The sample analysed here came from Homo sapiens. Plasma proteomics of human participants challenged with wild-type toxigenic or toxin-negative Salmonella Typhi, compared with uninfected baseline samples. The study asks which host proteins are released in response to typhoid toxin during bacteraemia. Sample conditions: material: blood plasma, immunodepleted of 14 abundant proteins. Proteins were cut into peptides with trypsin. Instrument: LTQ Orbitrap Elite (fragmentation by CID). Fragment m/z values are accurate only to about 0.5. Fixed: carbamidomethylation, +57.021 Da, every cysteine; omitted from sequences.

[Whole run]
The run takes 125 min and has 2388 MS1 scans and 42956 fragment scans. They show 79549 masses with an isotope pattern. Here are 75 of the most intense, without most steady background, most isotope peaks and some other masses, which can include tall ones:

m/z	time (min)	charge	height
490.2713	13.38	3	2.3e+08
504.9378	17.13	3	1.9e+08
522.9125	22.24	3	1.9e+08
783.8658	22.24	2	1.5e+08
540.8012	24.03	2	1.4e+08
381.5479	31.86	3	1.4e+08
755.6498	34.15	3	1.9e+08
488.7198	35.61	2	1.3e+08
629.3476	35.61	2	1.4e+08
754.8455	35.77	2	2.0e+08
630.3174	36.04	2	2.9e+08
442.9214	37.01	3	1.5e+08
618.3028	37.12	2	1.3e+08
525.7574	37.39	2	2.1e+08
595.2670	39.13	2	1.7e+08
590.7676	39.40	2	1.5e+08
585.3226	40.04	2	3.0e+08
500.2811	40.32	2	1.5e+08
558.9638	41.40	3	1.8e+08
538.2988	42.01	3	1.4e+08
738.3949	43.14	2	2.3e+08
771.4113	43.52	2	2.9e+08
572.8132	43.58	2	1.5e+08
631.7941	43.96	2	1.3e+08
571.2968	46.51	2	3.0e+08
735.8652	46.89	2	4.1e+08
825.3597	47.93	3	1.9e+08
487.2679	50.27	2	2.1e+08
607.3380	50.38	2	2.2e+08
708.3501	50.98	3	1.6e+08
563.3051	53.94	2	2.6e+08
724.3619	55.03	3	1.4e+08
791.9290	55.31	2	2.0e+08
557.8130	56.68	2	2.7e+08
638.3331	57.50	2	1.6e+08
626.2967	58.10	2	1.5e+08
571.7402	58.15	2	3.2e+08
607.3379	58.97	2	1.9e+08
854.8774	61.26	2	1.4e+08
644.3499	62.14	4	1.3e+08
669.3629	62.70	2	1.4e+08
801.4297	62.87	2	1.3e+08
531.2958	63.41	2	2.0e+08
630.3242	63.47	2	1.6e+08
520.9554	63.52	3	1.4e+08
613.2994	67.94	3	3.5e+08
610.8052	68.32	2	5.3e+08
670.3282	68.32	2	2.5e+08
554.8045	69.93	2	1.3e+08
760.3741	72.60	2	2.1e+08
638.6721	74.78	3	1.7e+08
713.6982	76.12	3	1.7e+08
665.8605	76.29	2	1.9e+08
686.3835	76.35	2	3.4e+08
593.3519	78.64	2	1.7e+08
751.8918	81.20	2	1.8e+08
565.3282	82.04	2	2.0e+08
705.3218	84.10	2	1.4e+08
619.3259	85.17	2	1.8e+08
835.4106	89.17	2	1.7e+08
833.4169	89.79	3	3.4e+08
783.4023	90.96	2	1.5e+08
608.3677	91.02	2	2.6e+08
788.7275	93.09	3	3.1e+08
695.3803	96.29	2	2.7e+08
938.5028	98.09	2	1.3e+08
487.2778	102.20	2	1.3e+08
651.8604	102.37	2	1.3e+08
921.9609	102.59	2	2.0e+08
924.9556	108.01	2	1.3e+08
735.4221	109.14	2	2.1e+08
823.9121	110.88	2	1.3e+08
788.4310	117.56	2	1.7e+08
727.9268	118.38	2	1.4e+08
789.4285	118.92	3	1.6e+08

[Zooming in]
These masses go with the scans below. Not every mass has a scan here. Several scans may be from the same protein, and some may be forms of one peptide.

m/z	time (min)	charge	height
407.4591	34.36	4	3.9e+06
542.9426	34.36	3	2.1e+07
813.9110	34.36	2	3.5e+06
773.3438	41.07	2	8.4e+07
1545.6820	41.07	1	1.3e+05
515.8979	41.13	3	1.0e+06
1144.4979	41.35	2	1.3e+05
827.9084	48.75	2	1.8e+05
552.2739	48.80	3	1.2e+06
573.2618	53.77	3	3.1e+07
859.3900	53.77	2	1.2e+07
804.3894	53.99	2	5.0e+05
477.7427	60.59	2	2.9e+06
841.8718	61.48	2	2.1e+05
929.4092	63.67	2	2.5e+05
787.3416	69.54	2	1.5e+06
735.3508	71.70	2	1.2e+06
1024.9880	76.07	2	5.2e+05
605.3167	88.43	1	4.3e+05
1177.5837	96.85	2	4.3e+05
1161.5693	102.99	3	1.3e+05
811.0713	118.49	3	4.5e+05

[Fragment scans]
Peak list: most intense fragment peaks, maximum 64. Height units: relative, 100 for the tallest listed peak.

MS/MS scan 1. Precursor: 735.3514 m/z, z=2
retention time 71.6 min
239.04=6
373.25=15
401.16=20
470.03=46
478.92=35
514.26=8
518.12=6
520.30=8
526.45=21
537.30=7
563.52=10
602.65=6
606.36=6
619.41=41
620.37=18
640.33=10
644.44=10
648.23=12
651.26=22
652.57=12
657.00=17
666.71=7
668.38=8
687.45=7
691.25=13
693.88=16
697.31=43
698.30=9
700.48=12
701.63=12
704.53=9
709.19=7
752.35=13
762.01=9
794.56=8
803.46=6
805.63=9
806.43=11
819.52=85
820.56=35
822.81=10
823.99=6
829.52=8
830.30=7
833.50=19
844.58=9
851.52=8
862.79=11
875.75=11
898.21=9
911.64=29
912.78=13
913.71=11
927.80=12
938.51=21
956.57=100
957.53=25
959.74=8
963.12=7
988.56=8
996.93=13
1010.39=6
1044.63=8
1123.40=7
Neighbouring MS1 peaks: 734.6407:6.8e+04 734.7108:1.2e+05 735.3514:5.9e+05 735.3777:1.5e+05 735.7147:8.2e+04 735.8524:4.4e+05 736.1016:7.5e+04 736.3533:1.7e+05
Best hit: [Formyl]-EGWIHTVCINGR
How sure: 0.90
Peak identities: 373.25 a3, 401.16 b3, 470.03 y8-H2O++, 478.92 y8++, 514.26 b4, 619.41 y5, 620.37 y5 isotope, 651.26 b5, 657.00 y11++, 752.35 b6, 819.52 y7, 820.56 y7 isotope, 833.50 b7-H2O, 851.52 b7, 938.51 y8-H2O, 956.57 y8, 957.53 y8 isotope

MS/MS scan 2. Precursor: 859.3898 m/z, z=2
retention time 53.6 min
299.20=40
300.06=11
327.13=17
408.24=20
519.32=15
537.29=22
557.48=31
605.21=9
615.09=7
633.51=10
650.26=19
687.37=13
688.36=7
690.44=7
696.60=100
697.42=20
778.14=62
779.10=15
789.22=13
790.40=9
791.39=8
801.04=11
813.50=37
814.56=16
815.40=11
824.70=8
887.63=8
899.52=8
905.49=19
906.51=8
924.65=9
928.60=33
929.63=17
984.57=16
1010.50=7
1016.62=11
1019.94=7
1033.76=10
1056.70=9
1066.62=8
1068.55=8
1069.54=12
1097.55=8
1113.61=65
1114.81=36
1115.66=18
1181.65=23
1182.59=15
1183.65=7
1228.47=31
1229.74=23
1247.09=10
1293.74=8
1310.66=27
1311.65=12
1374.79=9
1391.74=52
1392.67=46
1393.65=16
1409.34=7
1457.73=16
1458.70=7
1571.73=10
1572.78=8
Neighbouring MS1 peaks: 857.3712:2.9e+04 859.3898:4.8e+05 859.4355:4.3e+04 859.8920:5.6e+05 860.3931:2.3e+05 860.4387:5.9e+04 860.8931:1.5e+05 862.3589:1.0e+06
Best hit: YYYDGKDYIEFNK
How sure: 0.99
Peak identities: 299.20 a2, 327.13 b2, 408.24 y3, 519.32 y4-H2O, 537.29 y4, 557.48 y9++, 605.21 b4, 615.09 y10++, 633.51 y5-NH3, 650.26 y5, 696.60 y11++, 778.14 y12++, 813.50 y6, 814.56 y6 isotope, 887.63 b7-H2O, 905.49 b7, 906.51 b7 isotope, 928.60 y7, 929.63 y7 isotope, 1056.70 y8, 1068.55 b8, 1113.61 y9, 1181.65 b9, 1182.59 b9 isotope, 1228.47 y10, 1293.74 b10-NH3, 1310.66 b10, 1311.65 b10 isotope, 1374.79 y11-NH3, 1391.74 y11, 1392.67 y11 isotope, 1457.73 b11, 1458.70 b11 isotope, 1571.73 b12, 1572.78 b12 isotope

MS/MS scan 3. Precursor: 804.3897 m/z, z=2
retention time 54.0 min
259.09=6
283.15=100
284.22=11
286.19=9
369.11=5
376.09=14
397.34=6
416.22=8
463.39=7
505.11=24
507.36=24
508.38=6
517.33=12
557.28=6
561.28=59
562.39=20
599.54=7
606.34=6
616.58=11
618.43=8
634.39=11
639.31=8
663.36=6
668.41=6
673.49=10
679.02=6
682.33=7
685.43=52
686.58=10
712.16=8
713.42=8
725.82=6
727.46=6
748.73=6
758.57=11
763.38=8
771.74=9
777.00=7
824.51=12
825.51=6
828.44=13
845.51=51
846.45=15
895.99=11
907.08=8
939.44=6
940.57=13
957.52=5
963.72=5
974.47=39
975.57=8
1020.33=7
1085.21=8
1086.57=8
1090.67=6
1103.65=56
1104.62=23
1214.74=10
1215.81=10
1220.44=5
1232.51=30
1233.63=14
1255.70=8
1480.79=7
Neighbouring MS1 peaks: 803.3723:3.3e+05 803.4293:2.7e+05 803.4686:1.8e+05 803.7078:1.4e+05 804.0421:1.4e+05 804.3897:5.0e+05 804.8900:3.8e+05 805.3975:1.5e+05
Best hit: [Formyl]-AYLEEECPATLRK
How sure: 0.90
Peak identities: 286.19 y2-NH3, 376.09 b3, 416.22 y3, 505.11 b4, 517.33 y4, 606.34 a5, 634.39 b5, 668.41 y6-NH3, 673.49 y11++, 685.43 y6, 686.58 y6 isotope, 763.38 b6, 828.44 y7-NH3, 845.51 y7, 846.45 y7 isotope, 957.52 y8-NH3, 974.47 y8, 975.57 y8 isotope, 1020.33 b8, 1086.57 y9-NH3, 1103.65 y9, 1104.62 y9 isotope, 1232.51 y10, 1233.63 y10 isotope

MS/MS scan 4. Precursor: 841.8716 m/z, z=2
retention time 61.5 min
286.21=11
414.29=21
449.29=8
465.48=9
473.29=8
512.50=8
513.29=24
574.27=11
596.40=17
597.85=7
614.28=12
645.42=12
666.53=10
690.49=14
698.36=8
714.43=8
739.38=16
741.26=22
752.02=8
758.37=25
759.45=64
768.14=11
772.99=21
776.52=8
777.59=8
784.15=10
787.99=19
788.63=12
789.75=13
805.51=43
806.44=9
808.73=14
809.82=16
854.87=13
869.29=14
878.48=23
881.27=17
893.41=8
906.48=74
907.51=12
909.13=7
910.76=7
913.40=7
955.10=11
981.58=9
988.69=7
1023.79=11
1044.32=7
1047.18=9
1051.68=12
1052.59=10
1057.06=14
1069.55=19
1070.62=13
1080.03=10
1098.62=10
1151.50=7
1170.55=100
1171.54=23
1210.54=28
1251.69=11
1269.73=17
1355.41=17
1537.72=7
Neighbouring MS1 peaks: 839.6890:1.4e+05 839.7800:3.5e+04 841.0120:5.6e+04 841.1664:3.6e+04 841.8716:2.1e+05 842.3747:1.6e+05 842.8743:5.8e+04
Best hit: [Formyl]-AGEQVTYTCATYYK
How sure: 0.85
Peak identities: 286.21 b3, 414.29 b4, 473.29 y3, 513.29 b5, 574.27 y4, 596.40 b6-H2O, 614.28 b6, 645.42 y5, 759.45 b7-H2O, 805.51 y6, 806.44 y6 isotope, 878.48 b8, 906.48 y7, 907.51 y7 isotope, 1069.55 y8, 1070.62 y8 isotope, 1170.55 y9, 1171.54 y9 isotope, 1210.54 b11, 1251.69 y10-H2O, 1269.73 y10

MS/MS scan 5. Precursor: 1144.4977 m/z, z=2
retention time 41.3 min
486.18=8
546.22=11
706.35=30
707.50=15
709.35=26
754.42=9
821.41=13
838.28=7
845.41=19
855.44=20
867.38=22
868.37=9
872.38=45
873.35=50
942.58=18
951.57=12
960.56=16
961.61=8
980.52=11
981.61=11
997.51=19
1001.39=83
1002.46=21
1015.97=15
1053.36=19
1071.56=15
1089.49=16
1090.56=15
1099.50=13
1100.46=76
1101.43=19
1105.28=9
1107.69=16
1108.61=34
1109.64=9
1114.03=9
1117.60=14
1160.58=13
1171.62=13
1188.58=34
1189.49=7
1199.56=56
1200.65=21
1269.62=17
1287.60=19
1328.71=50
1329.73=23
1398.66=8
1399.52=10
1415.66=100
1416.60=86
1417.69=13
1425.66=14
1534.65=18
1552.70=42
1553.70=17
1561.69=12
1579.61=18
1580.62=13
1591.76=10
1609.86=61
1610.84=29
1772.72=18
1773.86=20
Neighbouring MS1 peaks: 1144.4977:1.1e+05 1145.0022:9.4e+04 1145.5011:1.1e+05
Best hit: [Formyl]-TKEEYGHSEVVEYYCNPR
How sure: 0.65
Also possible: TK[Formyl]EEYGHSEVVEYYCNPR (0.15); T[Formyl]KEEYGHSEVVEYYCNPR (0.05)
The site of the modification is ambiguous.
Peak identities (top candidate): 546.22 y4, 709.35 y5, 845.41 a7, 855.44 b7-H2O or y6-NH3, 872.38 y6, 873.35 b7, 951.57 y15++, 960.56 b8, 961.61 b8 isotope, 1001.39 y7, 1002.46 y7 isotope, 1015.97 y16++, 1089.49 b9, 1100.46 y8, 1101.43 y8 isotope, 1160.58 a10, 1188.58 b10, 1189.49 b10 isotope, 1199.56 y9, 1200.65 y9 isotope, 1269.62 b11-H2O, 1287.60 b11, 1328.71 y10, 1329.73 y10 isotope, 1398.66 b12-H2O or y11-NH3, 1399.52 b12-NH3, 1415.66 y11, 1534.65 y12-H2O, 1552.70 y12, 1553.70 y12 isotope, 1561.69 b13-H2O, 1579.61 b13, 1580.62 b13 isotope, 1591.76 y13-H2O, 1609.86 y13, 1610.84 y13 isotope, 1772.72 y14, 1773.86 y14 isotope

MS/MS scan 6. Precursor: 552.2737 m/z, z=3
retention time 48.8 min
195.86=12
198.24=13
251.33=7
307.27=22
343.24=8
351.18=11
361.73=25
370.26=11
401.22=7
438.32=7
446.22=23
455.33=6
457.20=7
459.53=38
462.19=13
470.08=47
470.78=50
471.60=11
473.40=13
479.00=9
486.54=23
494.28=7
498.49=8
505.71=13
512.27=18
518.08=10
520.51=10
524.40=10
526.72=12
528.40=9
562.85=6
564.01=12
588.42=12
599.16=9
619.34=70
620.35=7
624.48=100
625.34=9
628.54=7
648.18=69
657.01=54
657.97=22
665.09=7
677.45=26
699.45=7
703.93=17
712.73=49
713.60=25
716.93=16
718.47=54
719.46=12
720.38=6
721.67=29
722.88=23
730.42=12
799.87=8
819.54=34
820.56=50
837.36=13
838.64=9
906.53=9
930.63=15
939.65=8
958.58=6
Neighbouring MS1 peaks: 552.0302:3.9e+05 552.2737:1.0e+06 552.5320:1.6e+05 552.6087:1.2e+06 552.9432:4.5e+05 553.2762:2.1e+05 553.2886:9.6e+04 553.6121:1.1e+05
Against scan 1, this peptide measures about 185.11 Da heavier. Recurring here: scan 1's y5, y7, y8++ and y11++. Moved by the same mass: scan 1's b4 to 699.45 (b6 here).
Best hit: [Formyl]-GKEGWIHTVCINGR
How sure: 0.85
Peak identities: 343.24 b3, 459.53 y4, 479.00 y8++, 599.16 b10++, 619.34 y5, 620.35 y5 isotope, 628.54 y10++, 657.01 y11++, 699.45 b6, 712.73 b12++, 718.47 y6, 719.46 y6 isotope, 721.67 y12++, 819.54 y7

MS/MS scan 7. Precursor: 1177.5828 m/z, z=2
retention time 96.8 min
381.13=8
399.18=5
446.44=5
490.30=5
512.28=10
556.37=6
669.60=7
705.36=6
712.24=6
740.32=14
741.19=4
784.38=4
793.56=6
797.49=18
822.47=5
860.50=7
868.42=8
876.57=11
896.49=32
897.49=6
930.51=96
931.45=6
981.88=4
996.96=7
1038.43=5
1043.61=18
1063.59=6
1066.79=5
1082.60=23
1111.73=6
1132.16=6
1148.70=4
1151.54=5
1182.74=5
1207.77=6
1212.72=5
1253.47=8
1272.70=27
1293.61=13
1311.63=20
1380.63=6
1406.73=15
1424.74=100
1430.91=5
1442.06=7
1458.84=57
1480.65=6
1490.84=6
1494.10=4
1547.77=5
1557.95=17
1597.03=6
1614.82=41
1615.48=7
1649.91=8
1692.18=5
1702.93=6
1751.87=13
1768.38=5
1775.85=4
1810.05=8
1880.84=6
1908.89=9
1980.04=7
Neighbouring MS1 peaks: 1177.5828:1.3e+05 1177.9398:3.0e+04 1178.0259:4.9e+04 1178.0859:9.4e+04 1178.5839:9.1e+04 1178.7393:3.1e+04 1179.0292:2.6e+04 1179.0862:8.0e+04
Best hit: [Formyl]-SITCIHGVWTQLPQCVAIDK
How sure: 0.80
Also possible: S[Formyl]ITCIHGVWTQLPQCVAIDK (0.05)
The site of the modification is ambiguous.
Peak identities (top candidate): 446.44 y4, 490.30 b4, 705.36 y6, 740.32 b6, 741.19 b6 isotope, 797.49 b7, 868.42 a8, 876.57 y15++, 896.49 b8, 897.49 b8 isotope, 930.51 y8, 931.45 y8 isotope, 1043.61 y9, 1063.59 y18++, 1082.60 b9, 1272.70 y11, 1293.61 b11-H2O, 1311.63 b11, 1406.73 b12-H2O, 1424.74 b12, 1458.84 y12, 1557.95 y13, 1597.03 y14-H2O, 1614.82 y14, 1649.91 b14, 1751.87 y15, 1810.05 b15, 1908.89 b16, 1980.04 b17

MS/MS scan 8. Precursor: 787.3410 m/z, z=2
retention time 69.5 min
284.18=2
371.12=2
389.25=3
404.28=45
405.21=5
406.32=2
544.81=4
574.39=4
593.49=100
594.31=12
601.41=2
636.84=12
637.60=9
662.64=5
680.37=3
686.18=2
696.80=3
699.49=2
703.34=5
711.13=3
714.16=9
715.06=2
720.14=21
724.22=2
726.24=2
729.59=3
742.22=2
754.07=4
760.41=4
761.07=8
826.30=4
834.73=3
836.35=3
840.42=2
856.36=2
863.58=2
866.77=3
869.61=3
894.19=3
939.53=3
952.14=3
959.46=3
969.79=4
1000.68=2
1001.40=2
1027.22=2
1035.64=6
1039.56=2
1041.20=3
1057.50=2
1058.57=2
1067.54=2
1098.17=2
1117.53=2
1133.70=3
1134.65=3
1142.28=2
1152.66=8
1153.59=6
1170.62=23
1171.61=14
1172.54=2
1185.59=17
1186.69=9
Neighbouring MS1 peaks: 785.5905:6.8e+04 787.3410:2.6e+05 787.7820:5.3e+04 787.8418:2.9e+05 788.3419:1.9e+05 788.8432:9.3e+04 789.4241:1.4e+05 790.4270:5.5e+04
Best hit: [Formyl]-WSSPPQCEGLPCK
How sure: 0.85
Peak identities: 284.18 b2-H2O, 371.12 b3-H2O, 389.25 b3, 404.28 y3, 405.21 y3 isotope, 544.81 y9++, 574.39 y5, 593.49 y10++, 636.84 y11++, 680.37 y12++, 703.34 y6, 863.58 y7, 1057.50 b9, 1152.66 b10-H2O, 1170.62 b10, 1171.61 b10 isotope, 1185.59 y10, 1186.69 y10 isotope

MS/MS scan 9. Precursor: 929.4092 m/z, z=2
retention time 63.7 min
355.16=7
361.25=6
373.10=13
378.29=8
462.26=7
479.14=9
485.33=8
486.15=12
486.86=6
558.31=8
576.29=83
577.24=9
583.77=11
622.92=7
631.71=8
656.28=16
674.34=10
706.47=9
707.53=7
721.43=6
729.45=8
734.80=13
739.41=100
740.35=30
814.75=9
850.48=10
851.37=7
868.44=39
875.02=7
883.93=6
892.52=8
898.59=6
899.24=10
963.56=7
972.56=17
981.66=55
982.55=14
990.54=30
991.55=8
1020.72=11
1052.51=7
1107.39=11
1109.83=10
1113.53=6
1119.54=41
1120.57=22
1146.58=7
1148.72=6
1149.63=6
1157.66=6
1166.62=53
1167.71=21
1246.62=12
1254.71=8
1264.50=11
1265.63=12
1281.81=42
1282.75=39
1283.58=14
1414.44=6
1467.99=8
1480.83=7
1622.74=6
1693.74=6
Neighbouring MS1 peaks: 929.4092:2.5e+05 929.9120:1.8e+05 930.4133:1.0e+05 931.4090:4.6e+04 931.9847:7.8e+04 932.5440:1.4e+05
Best hit: [Formyl]-TTCWDGKLEYPTCAK
How sure: 0.75
Also possible: T[Formyl]TCWDGKLEYPTCAK (0.05); TT[Formyl]CWDGKLEYPTCAK (0.05)
The site of the modification is ambiguous.
Peak identities (top candidate): 361.25 y3-NH3, 373.10 b3-H2O, 378.29 y3, 462.26 y4-NH3, 479.14 y4, 558.31 y5-H2O, 576.29 y5, 577.24 b4, 583.77 y10++, 674.34 b5-H2O, 739.41 y6, 740.35 y6 isotope, 814.75 y13++, 850.48 y7-H2O, 868.44 y7, 963.56 y8-H2O, 972.56 b8-H2O, 981.66 y8, 982.55 y8 isotope, 990.54 b8, 991.55 b8 isotope, 1119.54 b9, 1120.57 b9 isotope, 1148.72 y10-H2O, 1149.63 y10-NH3, 1166.62 y10, 1167.71 y10 isotope, 1264.50 b10-H2O, 1265.63 b10-NH3, 1281.81 y11, 1282.75 y11 isotope, 1480.83 b12, 1622.74 b13-H2O, 1693.74 b14-H2O

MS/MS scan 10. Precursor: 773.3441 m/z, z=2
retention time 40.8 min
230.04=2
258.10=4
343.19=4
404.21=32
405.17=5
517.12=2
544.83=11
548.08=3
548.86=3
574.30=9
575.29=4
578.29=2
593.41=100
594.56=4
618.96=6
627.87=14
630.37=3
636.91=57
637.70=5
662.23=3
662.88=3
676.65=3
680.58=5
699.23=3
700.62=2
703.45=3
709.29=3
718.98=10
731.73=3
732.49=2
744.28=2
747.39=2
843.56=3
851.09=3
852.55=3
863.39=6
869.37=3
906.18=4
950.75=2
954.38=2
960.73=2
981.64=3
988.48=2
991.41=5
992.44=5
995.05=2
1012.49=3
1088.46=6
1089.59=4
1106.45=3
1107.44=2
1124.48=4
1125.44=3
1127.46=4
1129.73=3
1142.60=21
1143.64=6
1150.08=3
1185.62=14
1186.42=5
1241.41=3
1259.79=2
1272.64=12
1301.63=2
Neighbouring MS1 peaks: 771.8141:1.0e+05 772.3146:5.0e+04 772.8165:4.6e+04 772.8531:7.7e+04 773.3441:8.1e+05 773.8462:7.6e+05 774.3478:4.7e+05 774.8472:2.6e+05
Relative to scan 8, this peptide measures about 27.99 Da lighter. Shared peaks include scan 8's y3, y5, y6, y7, y9++, y10, y10++ and y11++. Shifted by that mass: that scan's b10 to 1142.60.
Best hit: WSSPPQCEGLPCK
How sure: 0.99
Peak identities: 343.19 b3-H2O, 404.21 y3, 405.17 y3 isotope, 544.83 y9++, 574.30 y5, 575.29 y5 isotope, 593.41 y10++, 627.87 y11-H2O++, 636.91 y11++, 703.45 y6, 863.39 y7, 954.38 b8-H2O, 991.41 y8, 1012.49 b9-NH3, 1088.46 y9, 1089.59 y9 isotope, 1124.48 b10-H2O, 1142.60 b10, 1143.64 b10 isotope, 1185.62 y10, 1186.42 y10 isotope, 1272.64 y11

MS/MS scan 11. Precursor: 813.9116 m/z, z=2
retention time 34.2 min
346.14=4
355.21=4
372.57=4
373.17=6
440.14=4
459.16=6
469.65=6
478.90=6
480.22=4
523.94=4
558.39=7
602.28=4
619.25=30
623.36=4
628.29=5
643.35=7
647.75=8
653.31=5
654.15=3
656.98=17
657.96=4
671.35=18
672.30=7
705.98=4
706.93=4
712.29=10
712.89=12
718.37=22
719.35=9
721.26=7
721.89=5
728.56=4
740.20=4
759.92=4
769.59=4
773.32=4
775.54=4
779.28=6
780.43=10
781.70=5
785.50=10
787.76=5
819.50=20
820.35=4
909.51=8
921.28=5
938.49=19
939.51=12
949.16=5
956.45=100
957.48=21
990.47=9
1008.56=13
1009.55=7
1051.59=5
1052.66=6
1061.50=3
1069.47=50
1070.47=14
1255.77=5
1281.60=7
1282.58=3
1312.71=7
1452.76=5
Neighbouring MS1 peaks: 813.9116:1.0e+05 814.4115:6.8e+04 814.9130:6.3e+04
Compared with scan 6, this peptide measures about 27.99 Da lighter. Shared peaks include that scan's y4, y5, y6, y7, y8++, y10++ and y11++. Shifted by that mass: that scan's b6 to 671.35.
Best hit: GKEGWIHTVCINGR
How sure: 0.99
Peak identities: 346.14 y3, 355.21 b4-NH3, 459.16 y4, 478.90 y8++, 558.39 b5, 602.28 y5-NH3, 619.25 y5, 628.29 y10++, 643.35 a6, 653.31 b6-H2O, 656.98 y11++, 671.35 b6, 672.30 b6 isotope, 712.29 y12-H2O++, 718.37 y6, 719.35 y6 isotope, 780.43 a7, 785.50 y13++, 819.50 y7, 820.35 y7 isotope, 909.51 b8, 938.49 y8-H2O, 939.51 y8-H2O isotope, 956.45 y8, 957.48 y8 isotope, 990.47 b9-H2O, 1008.56 b9, 1009.55 b9 isotope, 1051.59 y9-H2O, 1052.66 y9-NH3, 1069.47 y9, 1070.47 y9 isotope, 1255.77 y10, 1281.60 b11, 1282.58 b11 isotope, 1312.71 y11, 1452.76 b13

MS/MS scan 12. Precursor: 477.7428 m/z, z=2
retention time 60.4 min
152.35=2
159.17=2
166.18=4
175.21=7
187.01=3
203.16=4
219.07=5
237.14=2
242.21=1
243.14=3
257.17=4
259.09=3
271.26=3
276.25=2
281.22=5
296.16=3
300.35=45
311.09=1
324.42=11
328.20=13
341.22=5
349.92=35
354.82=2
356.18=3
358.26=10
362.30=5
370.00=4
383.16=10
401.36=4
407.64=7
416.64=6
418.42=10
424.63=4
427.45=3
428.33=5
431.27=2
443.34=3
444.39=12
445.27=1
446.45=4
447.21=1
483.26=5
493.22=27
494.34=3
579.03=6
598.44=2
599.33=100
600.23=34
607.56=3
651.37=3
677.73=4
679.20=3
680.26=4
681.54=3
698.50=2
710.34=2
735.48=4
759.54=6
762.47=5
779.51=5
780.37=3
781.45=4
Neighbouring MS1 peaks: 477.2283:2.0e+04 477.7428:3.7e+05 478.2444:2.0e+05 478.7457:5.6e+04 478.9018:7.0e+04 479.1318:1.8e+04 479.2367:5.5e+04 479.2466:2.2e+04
Best hit: [Formyl]-IDVHWTR
How sure: 0.90
Peak identities: 159.17 immonium W, 175.21 y1, 257.17 b2, 276.25 y2, 300.35 y4++, 328.20 a3, 349.92 y5++, 356.18 b3, 444.39 y3-H2O, 493.22 b4, 494.34 b4 isotope, 599.33 y4, 600.23 y4 isotope, 679.20 b5, 698.50 y5, 762.47 b6-H2O

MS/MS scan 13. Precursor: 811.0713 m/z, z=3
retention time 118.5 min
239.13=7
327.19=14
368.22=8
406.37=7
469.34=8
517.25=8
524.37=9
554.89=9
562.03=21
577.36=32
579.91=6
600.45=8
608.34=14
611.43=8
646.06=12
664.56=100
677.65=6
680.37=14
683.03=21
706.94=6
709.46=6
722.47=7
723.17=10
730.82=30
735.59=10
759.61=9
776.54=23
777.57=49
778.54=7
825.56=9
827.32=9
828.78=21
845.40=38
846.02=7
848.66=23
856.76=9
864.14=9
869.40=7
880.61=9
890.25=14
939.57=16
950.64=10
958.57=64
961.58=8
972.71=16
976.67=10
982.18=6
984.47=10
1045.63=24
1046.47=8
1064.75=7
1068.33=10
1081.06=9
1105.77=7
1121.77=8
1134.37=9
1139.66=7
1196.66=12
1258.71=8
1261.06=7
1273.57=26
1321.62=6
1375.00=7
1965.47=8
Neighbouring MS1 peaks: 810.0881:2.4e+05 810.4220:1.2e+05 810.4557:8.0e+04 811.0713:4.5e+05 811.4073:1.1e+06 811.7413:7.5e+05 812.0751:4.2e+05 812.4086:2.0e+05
Best hit: [Formyl]-HVEDVPAFQALGSLNDLQFFR
How sure: 0.90
Peak identities: 469.34 y3, 562.03 b10++, 608.34 b5, 776.54 b7, 825.56 y6, 828.78 y14++, 864.14 y15++, 939.57 y7, 982.18 b18++, 1121.77 y9-H2O, 1139.66 y9, 1196.66 y10

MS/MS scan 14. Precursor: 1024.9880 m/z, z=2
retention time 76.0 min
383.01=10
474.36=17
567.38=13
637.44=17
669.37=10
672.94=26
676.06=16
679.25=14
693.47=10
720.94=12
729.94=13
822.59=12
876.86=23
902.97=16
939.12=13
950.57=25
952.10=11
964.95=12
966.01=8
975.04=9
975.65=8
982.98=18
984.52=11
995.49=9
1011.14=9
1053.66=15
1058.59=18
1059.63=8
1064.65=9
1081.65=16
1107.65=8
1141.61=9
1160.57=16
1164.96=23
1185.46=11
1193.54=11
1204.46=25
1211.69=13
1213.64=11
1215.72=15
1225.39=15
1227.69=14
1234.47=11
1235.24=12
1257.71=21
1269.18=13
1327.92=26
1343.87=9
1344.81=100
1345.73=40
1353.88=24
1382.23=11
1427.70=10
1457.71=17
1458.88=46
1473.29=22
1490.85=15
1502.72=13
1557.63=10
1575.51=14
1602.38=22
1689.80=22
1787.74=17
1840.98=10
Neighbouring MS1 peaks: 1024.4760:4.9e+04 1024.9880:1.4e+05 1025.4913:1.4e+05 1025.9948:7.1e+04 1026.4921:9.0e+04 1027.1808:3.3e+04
Best hit: [Formyl]-DTSCVNPPTVQNAYIVSR
How sure: 0.75
Also possible: DT[Formyl]SCVNPPTVQNAYIVSR (0.05)
The site of the modification is ambiguous.
Peak identities (top candidate): 474.36 y4, 637.44 y5, 672.94 y12++, 729.94 y13++, 822.59 y7, 902.97 y16++, 950.57 y8, 1227.69 b11, 1344.81 y12, 1345.73 y12 isotope, 1458.88 y13, 1557.63 b14-H2O, 1787.74 b16

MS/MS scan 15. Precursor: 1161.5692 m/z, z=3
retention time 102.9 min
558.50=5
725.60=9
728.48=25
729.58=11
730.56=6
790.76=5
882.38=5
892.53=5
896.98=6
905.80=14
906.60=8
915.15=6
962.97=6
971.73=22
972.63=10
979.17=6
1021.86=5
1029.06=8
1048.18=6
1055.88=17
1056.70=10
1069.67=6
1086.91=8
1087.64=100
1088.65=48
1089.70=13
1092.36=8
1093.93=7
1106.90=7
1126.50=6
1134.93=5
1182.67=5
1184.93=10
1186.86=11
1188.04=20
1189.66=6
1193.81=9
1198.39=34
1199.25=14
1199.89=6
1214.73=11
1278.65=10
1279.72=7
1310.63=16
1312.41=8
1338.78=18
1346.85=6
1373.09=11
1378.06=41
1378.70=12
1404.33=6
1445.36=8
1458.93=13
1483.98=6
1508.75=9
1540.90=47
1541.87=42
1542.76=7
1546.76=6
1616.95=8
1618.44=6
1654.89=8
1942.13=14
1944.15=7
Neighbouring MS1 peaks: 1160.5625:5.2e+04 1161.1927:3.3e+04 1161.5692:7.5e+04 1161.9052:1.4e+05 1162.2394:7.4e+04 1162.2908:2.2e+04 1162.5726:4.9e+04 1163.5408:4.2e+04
Best hit: YYYDGKDYIEFNKEIPAWVPFDPAAQITK isolated at M+1
How sure: 0.50
Also possible: YYYDGKDYIEFN[Deamidated]KEIPAWVPFDPAAQITK (0.30)
Peak identities (top candidate): 728.48 y7, 915.15 b14++, 971.73 b15++, 1055.88 b17++, 1069.67 y10-H2O, 1086.91 y19++, 1087.64 y10, 1088.65 y10 isotope, 1186.86 y11, 1198.39 b19++, 1310.63 b10, 1346.85 y23++, 1373.09 y12, 1378.06 b22++, 1540.90 y14, 1541.87 y14 isotope, 1942.13 b15

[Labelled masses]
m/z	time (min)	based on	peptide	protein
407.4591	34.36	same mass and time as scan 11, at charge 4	GKEGWIHTVCINGR	CFH
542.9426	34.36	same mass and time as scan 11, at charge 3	GKEGWIHTVCINGR	CFH
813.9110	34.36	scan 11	GKEGWIHTVCINGR	CFH
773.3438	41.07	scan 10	WSSPPQCEGLPCK	CFH
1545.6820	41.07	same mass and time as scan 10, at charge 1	WSSPPQCEGLPCK	CFH
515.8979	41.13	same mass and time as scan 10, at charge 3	WSSPPQCEGLPCK	CFH
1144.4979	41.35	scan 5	[Formyl]-TKEEYGHSEVVEYYCNPR (site uncertain)	CFH
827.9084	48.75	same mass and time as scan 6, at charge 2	[Formyl]-GKEGWIHTVCINGR	CFH
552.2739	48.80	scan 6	[Formyl]-GKEGWIHTVCINGR	CFH
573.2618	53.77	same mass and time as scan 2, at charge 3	YYYDGKDYIEFNK	AZGP1
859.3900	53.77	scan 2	YYYDGKDYIEFNK	AZGP1
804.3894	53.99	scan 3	[Formyl]-AYLEEECPATLRK	AZGP1
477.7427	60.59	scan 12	[Formyl]-IDVHWTR	AZGP1
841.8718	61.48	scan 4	[Formyl]-AGEQVTYTCATYYK	CFH
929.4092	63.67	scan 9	[Formyl]-TTCWDGKLEYPTCAK (site uncertain)	CFH (or a close relative)
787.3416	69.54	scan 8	[Formyl]-WSSPPQCEGLPCK	CFH
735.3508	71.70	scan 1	[Formyl]-EGWIHTVCINGR	CFH
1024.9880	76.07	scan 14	[Formyl]-DTSCVNPPTVQNAYIVSR (uncertain)	CFH, if the peptide is right
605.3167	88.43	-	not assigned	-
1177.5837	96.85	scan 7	[Formyl]-SITCIHGVWTQLPQCVAIDK (site uncertain)	CFH
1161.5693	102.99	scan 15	YYYDGKDYIEFNKEIPAWVPFDPAAQITK isolated at M+1 (only a guess)	AZGP1, if the peptide is right
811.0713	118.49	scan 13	[Formyl]-HVEDVPAFQALGSLNDLQFFR	AZGP1

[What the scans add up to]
- Scans 1, 4, 5, 6, 7, 8, 9, 10 and 11: 7 peptides of Complement factor H (CFH, P08603). These scans cover residues 645-662, 730-749, 783-796, 920-932, 1010-1023 and 1216-1230 of its 1231 residues. 1 of the peptides could also come from a close relative. Scan 14 may belong here too.
- Scans 2, 3, 12 and 13: 4 peptides of Zinc-alpha-2-glycoprotein (AZGP1, P25311). These scans cover residues 40-60, 137-149, 180-192 and 235-241 of its 298 residues. Scan 15 may belong here too.